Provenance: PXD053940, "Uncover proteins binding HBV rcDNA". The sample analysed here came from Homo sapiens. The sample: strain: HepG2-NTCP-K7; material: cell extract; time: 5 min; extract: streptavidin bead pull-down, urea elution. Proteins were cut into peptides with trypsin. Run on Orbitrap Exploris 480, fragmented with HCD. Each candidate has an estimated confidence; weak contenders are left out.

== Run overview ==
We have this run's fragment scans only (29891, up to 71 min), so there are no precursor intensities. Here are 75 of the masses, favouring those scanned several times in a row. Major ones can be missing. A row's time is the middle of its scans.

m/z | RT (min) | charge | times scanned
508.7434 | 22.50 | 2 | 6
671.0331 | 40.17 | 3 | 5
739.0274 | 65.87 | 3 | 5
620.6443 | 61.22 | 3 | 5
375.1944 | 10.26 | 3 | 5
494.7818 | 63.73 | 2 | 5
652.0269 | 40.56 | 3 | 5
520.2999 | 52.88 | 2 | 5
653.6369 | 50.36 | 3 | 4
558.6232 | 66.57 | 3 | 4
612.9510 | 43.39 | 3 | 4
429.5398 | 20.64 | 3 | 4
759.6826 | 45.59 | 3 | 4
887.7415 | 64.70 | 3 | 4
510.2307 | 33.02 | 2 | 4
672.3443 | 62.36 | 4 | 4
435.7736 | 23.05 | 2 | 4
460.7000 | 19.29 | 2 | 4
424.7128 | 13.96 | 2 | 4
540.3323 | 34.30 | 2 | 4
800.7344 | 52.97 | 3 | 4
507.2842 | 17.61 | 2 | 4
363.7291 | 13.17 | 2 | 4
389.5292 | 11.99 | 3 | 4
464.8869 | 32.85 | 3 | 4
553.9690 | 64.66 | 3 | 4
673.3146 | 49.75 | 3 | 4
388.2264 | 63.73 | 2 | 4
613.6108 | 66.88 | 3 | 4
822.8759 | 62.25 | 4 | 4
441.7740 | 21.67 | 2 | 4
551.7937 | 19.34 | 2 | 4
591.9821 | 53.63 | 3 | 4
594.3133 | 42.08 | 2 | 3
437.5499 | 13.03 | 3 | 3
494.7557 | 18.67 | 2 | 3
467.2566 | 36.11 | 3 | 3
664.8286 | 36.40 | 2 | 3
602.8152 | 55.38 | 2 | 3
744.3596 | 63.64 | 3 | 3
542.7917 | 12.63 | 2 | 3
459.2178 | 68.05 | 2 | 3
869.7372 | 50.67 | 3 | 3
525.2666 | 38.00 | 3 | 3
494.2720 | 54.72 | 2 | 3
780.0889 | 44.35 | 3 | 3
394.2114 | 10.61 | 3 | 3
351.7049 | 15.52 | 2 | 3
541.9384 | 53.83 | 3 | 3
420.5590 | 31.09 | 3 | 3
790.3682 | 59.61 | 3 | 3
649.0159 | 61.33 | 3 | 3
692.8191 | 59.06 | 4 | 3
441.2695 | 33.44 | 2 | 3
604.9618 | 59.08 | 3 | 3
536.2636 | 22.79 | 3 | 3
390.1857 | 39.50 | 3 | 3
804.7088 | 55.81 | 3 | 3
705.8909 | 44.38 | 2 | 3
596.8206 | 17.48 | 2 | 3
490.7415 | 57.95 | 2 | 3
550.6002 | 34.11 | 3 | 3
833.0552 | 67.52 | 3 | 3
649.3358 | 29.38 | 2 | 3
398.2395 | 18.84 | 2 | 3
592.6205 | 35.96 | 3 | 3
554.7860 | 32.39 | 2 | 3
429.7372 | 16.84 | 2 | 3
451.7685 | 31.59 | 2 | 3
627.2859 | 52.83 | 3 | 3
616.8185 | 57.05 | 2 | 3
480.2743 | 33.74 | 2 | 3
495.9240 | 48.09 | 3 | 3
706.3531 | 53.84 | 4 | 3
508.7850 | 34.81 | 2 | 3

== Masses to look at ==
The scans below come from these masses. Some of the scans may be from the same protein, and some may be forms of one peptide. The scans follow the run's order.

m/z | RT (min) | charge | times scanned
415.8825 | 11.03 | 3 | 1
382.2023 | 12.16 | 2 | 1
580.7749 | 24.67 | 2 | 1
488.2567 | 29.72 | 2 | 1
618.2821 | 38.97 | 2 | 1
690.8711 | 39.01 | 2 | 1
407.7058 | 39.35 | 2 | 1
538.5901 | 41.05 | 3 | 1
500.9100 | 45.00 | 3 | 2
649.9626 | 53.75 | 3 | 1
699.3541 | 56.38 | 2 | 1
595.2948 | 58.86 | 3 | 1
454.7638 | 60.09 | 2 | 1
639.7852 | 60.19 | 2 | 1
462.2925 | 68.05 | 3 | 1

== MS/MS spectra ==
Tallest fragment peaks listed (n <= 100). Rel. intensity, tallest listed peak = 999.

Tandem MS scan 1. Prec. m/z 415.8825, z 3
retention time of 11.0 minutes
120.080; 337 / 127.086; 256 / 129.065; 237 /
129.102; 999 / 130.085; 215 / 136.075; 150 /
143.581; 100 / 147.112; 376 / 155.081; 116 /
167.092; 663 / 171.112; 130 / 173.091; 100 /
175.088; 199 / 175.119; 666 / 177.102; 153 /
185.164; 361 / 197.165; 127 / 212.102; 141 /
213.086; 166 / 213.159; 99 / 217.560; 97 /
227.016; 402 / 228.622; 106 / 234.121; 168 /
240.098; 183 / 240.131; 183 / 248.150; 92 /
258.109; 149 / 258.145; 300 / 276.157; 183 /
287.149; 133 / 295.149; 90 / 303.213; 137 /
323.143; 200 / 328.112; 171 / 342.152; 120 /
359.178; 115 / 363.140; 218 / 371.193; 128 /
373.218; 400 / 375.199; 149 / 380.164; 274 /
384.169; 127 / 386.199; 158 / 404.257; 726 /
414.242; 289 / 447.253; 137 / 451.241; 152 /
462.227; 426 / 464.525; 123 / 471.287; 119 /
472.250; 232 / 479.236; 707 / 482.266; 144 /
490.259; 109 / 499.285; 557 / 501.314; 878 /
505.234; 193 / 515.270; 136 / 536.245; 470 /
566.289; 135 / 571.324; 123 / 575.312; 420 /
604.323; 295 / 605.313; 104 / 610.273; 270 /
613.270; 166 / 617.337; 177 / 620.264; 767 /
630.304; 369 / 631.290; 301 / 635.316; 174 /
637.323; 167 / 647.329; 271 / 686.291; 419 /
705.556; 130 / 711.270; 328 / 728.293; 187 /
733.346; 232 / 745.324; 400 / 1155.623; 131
What it could be:
1. NFRPDDPTRK: 0.99
Explained peaks: 129.102: y1-18 | 501.314: y4 | 404.257: y3 | 745.324: b6 | 147.112: y1 | 630.304: b5 | 120.080: imm(F) | 258.145: b4^2 | 130.085: y1-17 | 728.293: b6-17 | 328.112: internal PDD | 234.121: a2 | 613.270: b5-17 | 303.213: y2 | 515.270: b4 | 566.289: y9^2

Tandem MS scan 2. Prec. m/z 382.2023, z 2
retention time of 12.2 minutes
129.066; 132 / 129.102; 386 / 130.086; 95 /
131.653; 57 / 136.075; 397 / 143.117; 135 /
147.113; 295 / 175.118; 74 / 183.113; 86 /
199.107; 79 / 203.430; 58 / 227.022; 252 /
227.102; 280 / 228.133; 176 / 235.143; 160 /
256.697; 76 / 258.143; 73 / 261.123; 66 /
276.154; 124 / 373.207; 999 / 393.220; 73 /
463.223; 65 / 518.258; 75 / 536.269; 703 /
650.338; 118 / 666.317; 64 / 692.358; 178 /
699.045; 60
What it could be:
1. AGVYPEK: 0.99
Explained peaks: 373.207: y3 | 536.269: y4 | 136.075: imm(Y) | 129.102: y1-18 | 147.113: y1 | 227.102: internal PE | 692.358: y6 | 228.133: b3 | 129.066: b2 | 276.154: y2 | 130.086: y1-17 | 199.107: internal PE-28 | 518.258: y4-18 | 258.143: y2-18 | 261.123: internal YP

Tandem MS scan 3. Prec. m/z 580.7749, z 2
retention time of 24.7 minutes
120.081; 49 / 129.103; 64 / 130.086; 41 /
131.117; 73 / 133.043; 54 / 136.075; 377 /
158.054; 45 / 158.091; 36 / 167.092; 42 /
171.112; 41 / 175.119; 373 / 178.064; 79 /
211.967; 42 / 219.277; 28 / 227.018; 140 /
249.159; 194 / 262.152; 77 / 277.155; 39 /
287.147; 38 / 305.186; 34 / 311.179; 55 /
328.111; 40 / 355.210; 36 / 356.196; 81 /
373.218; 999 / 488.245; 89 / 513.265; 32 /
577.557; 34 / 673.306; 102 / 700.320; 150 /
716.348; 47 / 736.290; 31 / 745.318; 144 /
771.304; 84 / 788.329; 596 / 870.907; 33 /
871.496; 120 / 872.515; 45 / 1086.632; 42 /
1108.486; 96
What it could be:
1. (+43.01)-NFRPDDPTR: 0.80
Explained peaks: 373.218: y3 | 788.329: b6 | 175.119: y1 | 700.320: y6 | 673.306: b5 | 488.245: y4 | 771.304: b6-17 | 356.196: y3-17 | 120.081: imm(F) | 158.054: b1 | 328.111: internal PDD | 158.091: y1-17 | 355.210: y3-18

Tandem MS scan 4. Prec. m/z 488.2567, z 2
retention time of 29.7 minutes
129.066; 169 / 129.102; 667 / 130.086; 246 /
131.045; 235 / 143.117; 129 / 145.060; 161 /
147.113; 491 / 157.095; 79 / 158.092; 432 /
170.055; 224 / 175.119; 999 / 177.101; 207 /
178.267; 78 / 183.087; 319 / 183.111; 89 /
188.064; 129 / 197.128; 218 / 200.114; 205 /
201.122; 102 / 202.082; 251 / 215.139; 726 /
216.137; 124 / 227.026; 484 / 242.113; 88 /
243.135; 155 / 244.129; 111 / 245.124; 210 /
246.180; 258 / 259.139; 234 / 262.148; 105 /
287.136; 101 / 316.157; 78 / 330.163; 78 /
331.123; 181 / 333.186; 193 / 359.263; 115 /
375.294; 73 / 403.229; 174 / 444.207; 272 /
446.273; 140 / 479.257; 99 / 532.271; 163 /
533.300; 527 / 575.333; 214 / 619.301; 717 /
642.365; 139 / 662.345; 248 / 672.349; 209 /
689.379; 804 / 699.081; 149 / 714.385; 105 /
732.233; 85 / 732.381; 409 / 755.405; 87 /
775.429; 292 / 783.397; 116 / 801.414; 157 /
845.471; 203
What it could be:
1. (+43.01)-SGVNSELVK: 0.85
Explained peaks: 689.379: y6 | 129.102: y1-18 | 147.113: y1 | 444.207: internal NSEL | 246.180: y2 | 130.086: y1-17 | 131.045: b1 | 259.139: a3 | 170.055: b2-18 | 575.333: y5 | 672.349: y6-17 | 845.471: y8 | 331.123: internal NSE | 188.064: b2 | 359.263: y3 | 287.136: b3 | 479.257: parent-18^2 | 330.163: internal SEL

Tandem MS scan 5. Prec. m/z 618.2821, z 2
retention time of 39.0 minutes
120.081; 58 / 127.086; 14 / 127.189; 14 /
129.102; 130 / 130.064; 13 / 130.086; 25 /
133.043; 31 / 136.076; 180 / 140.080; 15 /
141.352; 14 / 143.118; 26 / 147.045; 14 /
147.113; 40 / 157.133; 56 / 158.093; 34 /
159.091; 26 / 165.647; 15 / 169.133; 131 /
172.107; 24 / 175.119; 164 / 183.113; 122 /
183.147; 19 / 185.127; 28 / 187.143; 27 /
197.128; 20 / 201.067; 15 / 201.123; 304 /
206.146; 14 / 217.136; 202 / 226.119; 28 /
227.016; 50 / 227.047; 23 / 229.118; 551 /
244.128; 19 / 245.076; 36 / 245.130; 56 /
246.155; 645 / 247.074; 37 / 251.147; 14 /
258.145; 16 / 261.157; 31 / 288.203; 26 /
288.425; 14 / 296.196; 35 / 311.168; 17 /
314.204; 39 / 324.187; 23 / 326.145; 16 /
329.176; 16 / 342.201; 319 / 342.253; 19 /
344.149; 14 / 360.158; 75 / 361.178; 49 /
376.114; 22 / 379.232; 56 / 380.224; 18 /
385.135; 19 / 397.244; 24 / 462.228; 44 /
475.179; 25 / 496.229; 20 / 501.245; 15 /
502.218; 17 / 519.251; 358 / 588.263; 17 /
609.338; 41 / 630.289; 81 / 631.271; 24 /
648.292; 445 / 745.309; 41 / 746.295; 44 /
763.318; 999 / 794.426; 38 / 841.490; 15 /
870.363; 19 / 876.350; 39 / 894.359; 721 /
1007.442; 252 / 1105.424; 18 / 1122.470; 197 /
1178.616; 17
What it could be:
1. LDLMDEGTDAR: 0.99
Explained peaks: 763.318: y7 | 894.359: y8 | 246.155: y2 | 229.118: b2 | 648.292: y6 | 519.251: y5 | 342.201: b3 | 201.123: a2 | 1007.442: y9 | 217.136: internal LM-28 | 1122.470: y10 | 175.119: y1 | 360.158: internal DLM | 245.130: internal LM | 361.178: y3 | 462.228: y4 | 746.295: y7-17 | 745.309: y7-18 | 876.350: y8-18 | 314.204: a3 | 247.074: internal MD | 245.076: internal DE | 158.093: y1-17 | 631.271: y6-17 | 324.187: b3-18 | 376.114: internal MDE | 588.263: b5 | 502.218: y5-17 | 501.245: y5-18

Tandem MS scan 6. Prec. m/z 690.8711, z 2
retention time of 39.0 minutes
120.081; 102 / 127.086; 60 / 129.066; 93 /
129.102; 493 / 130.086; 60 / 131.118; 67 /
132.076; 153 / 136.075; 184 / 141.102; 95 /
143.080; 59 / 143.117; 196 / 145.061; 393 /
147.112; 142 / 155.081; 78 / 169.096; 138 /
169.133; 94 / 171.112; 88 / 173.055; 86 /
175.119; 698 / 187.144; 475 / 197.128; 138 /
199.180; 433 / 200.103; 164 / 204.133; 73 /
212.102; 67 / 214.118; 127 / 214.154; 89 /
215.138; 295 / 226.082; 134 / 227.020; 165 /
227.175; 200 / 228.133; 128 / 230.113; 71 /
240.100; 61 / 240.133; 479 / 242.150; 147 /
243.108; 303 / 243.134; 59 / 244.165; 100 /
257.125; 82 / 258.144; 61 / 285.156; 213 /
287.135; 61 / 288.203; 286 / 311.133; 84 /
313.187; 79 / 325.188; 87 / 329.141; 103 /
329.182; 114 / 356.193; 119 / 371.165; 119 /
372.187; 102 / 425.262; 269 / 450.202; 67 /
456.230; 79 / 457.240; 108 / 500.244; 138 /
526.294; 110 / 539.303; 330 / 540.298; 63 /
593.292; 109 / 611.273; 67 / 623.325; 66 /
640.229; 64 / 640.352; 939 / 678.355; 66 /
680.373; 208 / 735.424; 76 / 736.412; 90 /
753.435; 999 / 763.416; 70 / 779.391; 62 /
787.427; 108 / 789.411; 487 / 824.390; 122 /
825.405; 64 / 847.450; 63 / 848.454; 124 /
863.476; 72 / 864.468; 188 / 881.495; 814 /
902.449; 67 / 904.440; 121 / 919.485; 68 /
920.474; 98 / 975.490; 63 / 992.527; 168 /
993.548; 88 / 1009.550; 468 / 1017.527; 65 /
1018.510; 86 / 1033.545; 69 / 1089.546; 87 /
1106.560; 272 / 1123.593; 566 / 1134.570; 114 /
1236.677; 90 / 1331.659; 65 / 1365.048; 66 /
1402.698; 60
What it could be:
1. (+43.01)-TLNQQLTNHIR: 0.90
Explained peaks: 753.435: y6 | 640.352: y5 | 881.495: y7 | 175.119: y1 | 1123.593: y9 | 240.133: b2-18 | 187.144: internal LT-28 | 1009.550: y8 | 145.061: b1 | 539.303: y4 | 243.108: internal NQ | 215.138: internal LT | 288.203: y2 | 1106.560: y9-17 | 425.262: y3 | 864.468: y7-17 | 992.527: y8-17 | 242.150: internal QL | 197.128: internal LT-18 | 500.244: b4 | 228.133: internal LN | 356.193: internal LNQ | 371.165: internal NQQ | 329.182: internal LTN | 457.240: internal QLTN | 372.187: b3 | 736.412: y6-17 | 1236.677: y10 | 214.154: internal QL-28 | 257.125: internal QQ | 735.424: y6-18 | 863.476: y7-18 | 611.273: b5-17 | 623.325: y5-17 | 825.405: b7-17 | 258.144: b2

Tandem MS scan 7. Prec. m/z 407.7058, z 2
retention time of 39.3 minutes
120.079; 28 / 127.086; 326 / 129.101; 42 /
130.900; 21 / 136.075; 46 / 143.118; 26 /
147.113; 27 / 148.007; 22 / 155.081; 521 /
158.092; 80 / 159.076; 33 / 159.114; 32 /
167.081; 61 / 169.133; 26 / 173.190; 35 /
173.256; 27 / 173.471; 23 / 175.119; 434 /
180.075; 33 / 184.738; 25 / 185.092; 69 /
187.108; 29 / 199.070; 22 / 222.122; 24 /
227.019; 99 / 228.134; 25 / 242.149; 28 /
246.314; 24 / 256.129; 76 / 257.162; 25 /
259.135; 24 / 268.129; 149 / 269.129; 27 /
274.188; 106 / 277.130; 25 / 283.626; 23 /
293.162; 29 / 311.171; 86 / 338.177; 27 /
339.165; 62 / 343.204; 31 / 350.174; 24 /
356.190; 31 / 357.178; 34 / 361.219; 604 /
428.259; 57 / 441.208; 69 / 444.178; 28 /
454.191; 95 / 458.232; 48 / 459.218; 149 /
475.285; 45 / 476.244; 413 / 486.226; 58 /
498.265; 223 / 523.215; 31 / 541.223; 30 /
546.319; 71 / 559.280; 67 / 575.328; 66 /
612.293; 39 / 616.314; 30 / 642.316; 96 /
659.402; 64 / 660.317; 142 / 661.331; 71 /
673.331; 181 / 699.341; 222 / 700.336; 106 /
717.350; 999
What it could be:
1. (+42.01)-QAPDSVR: 0.95
Explained peaks: 361.219: y3 | 175.119: y1 | 476.244: y4 | 459.218: y4-17 | 274.188: y2 | 454.191: b4 | 311.171: a3 | 158.092: y1-17 | 339.165: b3 | 458.232: y4-18 | 523.215: b5-18 | 343.204: y3-18 | 541.223: b5 | 257.162: y2-17

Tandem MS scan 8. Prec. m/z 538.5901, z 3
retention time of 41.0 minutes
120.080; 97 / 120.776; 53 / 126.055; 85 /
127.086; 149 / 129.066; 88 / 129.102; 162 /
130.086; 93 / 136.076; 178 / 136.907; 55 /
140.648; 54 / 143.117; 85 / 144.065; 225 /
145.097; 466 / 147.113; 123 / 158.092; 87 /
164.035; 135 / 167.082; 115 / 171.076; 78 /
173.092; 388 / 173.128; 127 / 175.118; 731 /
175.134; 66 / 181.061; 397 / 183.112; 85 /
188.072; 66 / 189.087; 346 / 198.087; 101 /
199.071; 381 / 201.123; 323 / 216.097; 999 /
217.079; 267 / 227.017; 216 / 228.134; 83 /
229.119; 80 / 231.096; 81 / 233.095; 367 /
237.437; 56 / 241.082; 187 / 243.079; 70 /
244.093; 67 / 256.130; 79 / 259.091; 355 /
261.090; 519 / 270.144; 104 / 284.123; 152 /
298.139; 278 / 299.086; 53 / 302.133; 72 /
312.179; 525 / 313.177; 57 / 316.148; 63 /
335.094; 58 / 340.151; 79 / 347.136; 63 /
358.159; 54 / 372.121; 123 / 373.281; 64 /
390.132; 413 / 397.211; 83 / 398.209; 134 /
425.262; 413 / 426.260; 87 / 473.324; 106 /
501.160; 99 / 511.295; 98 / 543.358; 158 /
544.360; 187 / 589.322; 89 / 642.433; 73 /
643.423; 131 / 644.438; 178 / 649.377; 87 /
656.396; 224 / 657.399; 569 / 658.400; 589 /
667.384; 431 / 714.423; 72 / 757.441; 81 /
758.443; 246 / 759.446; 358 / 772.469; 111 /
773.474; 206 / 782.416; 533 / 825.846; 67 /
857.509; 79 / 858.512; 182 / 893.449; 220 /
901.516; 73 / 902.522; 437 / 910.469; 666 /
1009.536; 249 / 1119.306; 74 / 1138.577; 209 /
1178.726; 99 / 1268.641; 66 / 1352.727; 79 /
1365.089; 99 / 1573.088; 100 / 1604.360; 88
What it could be:
1. SQMEEVQDELIHR: 0.99
Explained peaks: 216.097: b2 | 175.118: y1 | 910.469: y7 | 782.416: y6 | 312.179: y2 | 667.384: y5 | 390.132: internal MEE | 425.262: y3 | 199.071: b2-17 | 1009.536: y8 | 893.449: y7-17 | 1138.577: y9 | 372.121: internal MEE-18 | 198.087: b2-18 | 649.377: y5-18 | 158.092: y1-17 | 340.151: internal EEV-18 | 347.136: b3 | 358.159: internal EEV

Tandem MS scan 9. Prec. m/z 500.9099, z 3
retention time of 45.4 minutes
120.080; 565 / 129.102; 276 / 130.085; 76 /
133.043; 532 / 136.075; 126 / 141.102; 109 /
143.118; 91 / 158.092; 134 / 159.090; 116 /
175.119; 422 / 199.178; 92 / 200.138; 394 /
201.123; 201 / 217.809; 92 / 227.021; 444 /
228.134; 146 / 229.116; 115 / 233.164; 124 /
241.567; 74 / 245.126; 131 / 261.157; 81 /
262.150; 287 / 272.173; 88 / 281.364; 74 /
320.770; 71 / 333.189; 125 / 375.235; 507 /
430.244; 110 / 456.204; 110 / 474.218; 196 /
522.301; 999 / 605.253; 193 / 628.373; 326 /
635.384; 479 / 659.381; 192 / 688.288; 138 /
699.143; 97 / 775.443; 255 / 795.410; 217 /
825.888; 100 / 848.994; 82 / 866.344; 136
What it could be:
1. KEDTMTC(+57.02)LFLSR: 0.99
Explained peaks: 522.301: y4 | 120.080: imm(F) | 133.043: imm(C(cam)) | 375.235: y3 | 635.384: y5 | 175.119: y1 | 262.150: y2 | 795.410: y6 | 201.123: internal LS | 474.218: b4 | 605.253: b5 | 688.288: b6-18 | 866.344: b7 | 158.092: y1-17 | 245.126: y2-17 | 233.164: internal LF-28 | 456.204: b4-18 | 261.157: internal LF

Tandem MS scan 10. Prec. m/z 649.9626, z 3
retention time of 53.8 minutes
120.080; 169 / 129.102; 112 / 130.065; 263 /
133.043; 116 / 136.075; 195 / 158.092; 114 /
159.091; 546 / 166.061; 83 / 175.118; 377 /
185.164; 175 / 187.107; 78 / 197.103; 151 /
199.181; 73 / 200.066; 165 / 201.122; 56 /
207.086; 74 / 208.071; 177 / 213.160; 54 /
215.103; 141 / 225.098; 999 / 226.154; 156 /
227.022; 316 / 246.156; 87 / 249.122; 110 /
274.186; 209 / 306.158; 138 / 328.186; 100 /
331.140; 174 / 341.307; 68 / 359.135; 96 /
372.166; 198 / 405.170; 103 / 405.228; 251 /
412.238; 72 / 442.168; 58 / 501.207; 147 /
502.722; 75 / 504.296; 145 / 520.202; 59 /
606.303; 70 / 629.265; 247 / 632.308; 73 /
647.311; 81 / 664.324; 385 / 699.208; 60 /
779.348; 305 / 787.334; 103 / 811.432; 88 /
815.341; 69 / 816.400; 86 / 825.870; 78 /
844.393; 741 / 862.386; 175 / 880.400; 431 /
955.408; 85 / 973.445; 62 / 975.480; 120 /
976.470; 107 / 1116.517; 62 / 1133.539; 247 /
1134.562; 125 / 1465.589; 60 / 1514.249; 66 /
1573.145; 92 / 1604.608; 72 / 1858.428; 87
What it could be:
1. SHFEQWGT(-18.01)LTDC(+57.02)VVMR: 0.55
2. SHFEQWGTLT(-18.01)DC(+57.02)VVMR: 0.30
Explained peaks for the first candidate: 225.098: b2 | 159.091: imm(W) | 880.400: y7 | 664.324: y5 | 175.118: y1 | 779.348: y6 | 405.228: y3 | 1133.539: y10 | 629.265: b5 | 372.166: b3 | 120.080: imm(F) | 197.103: a2 | 501.207: b4 | 504.296: y4 | 306.158: y2 | 975.480: y8-18 | 133.043: imm(C(cam)) | 158.092: y1-17 | 955.408: b8 | 207.086: b2-18 | 815.341: b6 | 1116.517: y10-17

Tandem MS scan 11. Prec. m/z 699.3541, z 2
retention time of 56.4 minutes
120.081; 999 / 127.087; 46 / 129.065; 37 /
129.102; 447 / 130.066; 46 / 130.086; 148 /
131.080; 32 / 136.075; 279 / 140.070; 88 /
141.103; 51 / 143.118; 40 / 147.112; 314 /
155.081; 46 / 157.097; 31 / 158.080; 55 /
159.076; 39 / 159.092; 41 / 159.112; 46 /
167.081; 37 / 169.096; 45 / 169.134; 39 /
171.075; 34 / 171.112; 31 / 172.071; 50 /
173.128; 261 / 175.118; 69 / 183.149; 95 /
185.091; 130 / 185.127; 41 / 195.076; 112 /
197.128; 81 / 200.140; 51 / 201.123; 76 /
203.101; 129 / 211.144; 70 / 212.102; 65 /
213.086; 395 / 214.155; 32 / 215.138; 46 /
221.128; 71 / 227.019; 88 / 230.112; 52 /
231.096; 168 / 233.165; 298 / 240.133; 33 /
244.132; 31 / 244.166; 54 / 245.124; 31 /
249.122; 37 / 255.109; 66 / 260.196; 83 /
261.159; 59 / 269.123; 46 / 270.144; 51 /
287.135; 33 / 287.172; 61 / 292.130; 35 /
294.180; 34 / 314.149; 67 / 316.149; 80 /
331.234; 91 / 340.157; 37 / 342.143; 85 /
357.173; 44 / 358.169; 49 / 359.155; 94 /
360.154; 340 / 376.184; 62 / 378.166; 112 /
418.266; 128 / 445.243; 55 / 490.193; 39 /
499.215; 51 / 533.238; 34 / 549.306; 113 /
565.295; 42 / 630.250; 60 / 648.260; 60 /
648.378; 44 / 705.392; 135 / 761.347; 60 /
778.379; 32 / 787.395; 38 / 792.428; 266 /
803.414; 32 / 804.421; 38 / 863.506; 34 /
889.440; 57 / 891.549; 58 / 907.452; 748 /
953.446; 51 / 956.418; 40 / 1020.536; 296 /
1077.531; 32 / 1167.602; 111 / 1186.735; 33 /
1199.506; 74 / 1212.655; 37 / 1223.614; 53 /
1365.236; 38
What it could be:
1. ETFIDSGVMSAIK: 0.99
Explained peaks: 120.081: imm(F) | 907.452: y9 | 129.102: y1-18 | 213.086: b2-18 | 360.154: b3-18 | 147.112: y1 | 233.165: internal FI-28 | 1020.536: y10 | 792.428: y8 | 231.096: b2 | 130.086: y1-17 | 705.392: y7 | 203.101: a2 | 418.266: y4 | 549.306: y5 | 378.166: b3 | 1167.602: y11 | 359.155: internal DSGV | 331.234: y3 | 260.196: y2 | 316.149: internal IDS | 221.128: internal TF-28 | 376.184: internal FID | 261.159: internal FI | 889.440: y9-18 | 648.378: y6 | 185.127: internal AI | 159.076: internal SA | 249.122: internal TF | 131.080: internal SA-28 | 157.097: internal GV

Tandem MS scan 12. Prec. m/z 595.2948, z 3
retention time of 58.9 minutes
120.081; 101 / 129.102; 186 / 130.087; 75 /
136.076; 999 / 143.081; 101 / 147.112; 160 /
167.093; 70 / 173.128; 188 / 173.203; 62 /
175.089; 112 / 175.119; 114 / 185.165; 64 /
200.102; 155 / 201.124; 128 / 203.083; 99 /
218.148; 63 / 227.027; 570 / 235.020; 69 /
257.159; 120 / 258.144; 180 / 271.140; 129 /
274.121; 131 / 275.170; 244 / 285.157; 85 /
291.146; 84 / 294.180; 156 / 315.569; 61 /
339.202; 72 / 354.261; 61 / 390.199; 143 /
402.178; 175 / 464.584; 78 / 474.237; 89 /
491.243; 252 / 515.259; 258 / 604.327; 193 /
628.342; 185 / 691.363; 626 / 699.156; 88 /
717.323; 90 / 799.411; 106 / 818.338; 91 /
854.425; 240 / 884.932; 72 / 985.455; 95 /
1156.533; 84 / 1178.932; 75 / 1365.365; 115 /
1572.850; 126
What it could be:
1. MAAQIIGNMYSLTDQK: 0.99
Explained peaks: 136.076: imm(Y) | 691.363: y6 | 515.259: b5 | 491.243: y4 | 275.170: y2 | 854.425: y7 | 604.327: y5 | 173.128: internal SL-28 | 129.102: y1-18 | 628.342: b6 | 258.144: y2-17 | 402.178: b4 | 147.112: y1 | 200.102: internal AQ | 390.199: y3 | 274.121: b3 | 271.140: internal AAQ | 201.124: internal SL | 257.159: y2-18 | 175.089: a2 | 799.411: b8 | 143.081: internal AA | 203.083: b2 | 985.455: y8 | 1156.533: y10 | 130.087: y1-17

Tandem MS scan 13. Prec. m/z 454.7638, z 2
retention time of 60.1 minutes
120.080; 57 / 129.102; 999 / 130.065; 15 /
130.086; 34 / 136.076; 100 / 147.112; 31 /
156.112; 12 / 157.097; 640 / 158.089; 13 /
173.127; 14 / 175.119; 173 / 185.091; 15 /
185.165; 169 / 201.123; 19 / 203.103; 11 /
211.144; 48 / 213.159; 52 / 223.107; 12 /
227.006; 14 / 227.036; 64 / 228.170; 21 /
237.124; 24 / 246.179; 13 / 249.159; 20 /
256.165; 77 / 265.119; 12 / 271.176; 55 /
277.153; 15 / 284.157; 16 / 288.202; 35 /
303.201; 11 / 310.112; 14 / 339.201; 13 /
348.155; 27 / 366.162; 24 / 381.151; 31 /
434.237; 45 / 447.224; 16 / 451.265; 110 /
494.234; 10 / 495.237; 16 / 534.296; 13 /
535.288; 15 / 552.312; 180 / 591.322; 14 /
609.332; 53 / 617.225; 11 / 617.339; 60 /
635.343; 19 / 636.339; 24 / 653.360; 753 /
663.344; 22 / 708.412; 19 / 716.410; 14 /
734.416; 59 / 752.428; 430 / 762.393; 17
What it could be:
1. (+43.01)-IVTTYIR: 0.90
Explained peaks: 129.102: a1 | 653.360: y5 | 157.097: b1 | 752.428: y6 | 552.312: y4 | 175.119: y1 | 451.265: y3 | 136.076: imm(Y) | 256.165: b2 | 271.176: y2-17 | 434.237: y3-17 | 288.202: y2 | 348.155: internal TTY-18 | 237.124: internal TY-28 | 636.339: y5-17 | 366.162: internal TTY | 228.170: a2 | 249.159: internal YI-28 | 201.123: internal VT | 635.343: y5-18 | 277.153: internal YI | 185.091: internal TT-18 | 535.288: y4-17 | 173.127: internal VT-28 | 158.089: y1-17 | 339.201: b3-18 | 265.119: internal TY | 203.103: internal TT

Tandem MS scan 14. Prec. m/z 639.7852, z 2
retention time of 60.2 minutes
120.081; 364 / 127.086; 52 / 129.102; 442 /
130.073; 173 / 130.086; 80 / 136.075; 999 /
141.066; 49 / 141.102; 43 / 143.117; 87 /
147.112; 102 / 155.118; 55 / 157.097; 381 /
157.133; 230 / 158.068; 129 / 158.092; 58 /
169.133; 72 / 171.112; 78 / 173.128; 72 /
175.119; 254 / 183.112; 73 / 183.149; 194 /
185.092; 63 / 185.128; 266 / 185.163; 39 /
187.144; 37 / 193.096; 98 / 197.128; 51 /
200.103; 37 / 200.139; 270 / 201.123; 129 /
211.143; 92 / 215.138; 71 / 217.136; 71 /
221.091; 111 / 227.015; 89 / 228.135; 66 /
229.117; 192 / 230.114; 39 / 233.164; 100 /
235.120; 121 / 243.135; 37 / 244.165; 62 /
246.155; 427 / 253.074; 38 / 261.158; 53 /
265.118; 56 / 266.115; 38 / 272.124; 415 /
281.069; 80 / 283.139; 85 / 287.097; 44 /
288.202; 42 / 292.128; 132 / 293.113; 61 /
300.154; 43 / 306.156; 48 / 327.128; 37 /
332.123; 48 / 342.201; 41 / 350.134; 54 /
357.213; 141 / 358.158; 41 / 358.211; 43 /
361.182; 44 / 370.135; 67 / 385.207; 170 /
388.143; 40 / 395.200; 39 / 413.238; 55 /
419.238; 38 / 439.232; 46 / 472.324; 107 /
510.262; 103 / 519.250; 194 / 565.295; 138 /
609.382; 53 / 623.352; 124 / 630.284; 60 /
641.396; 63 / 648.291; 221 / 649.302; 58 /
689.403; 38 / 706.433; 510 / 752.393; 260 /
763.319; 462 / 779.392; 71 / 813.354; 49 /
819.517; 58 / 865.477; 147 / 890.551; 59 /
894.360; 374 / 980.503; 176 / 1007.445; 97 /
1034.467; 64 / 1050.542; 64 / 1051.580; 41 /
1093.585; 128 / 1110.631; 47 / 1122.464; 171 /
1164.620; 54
Compared with scan 5, the neutral mass is about 43.01 Da heavier. Shared peaks include scan 5's y2, y3, y5, y6, y7, y8, y9 and y10. Moved by the same mass: scan 5's b2 to 272.124, b3 to 385.207.
What it could be:
1. (+43.01)-LDLMDEGTDAR: 0.85
Explained peaks: 763.319: y7 | 129.102: a1 | 246.155: y2 | 272.124: b2 | 157.097: b1 | 894.360: y8 | 175.119: y1 | 648.291: y6 | 519.250: y5 | 1122.464: y10 | 385.207: b3 | 357.213: a3 | 1007.445: y9 | 630.284: y6-18 | 158.092: y1-17 | 361.182: y3

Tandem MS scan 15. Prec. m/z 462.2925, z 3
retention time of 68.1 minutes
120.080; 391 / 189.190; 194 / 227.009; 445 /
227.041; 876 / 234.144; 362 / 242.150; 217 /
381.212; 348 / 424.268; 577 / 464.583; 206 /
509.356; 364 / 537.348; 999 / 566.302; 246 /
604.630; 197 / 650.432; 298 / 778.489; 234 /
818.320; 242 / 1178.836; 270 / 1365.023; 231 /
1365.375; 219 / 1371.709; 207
What it could be:
1. (+57.02)-RPLILQLIFSK: 0.70
Explained peaks: 537.348: b4 | 424.268: b3 | 120.080: imm(F) | 509.356: a4 | 234.144: y2 | 381.212: y3 | 650.432: b5 | 778.489: b6 | 242.150: internal LQ

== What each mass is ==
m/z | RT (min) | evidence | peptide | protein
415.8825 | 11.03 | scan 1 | NFRPDDPTRK | DNM2
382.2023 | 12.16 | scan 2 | AGVYPEK | DNM2
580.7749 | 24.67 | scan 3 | (+43.01)-NFRPDDPTR (uncertain) | DNM2, if the peptide is right
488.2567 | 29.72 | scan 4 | (+43.01)-SGVNSELVK | DEK
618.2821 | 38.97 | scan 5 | LDLMDEGTDAR | DNM2 (or a close relative)
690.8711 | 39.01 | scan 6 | (+43.01)-TLNQQLTNHIR | DNM2
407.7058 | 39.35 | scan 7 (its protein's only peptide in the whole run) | (+42.01)-QAPDSVR | ARHGAP5-AS1 (rests on one peptide)
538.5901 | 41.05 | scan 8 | SQMEEVQDELIHR | EPS8
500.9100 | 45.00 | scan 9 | KEDTMTC(+57.02)LFLSR | MORC2
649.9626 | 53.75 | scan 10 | SHFEQWGT(-18.01)LTDC(+57.02)VVMR (site uncertain) | HNRNPA1 (or a close relative)
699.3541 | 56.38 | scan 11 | ETFIDSGVMSAIK | IWS1
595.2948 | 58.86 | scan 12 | MAAQIIGNMYSLTDQK | GCN1
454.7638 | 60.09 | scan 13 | (+43.01)-IVTTYIR | DNM2
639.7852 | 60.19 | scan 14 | (+43.01)-LDLMDEGTDAR | DNM2 (or a close relative)
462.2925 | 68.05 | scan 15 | (+57.02)-RPLILQLIFSK (uncertain) | DNM2, if the peptide is right

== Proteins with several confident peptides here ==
- Scans 1, 2, 5, 6, 13 and 14: 5 peptides of Dynamin-2 (DNM2, P50570). These scans cover residues 207-217, 280-290, 316-325, 459-465 and 623-629 of its 870 residues. 1 of the peptides could also come from a close relative. Scans 3 and 15 may belong here too.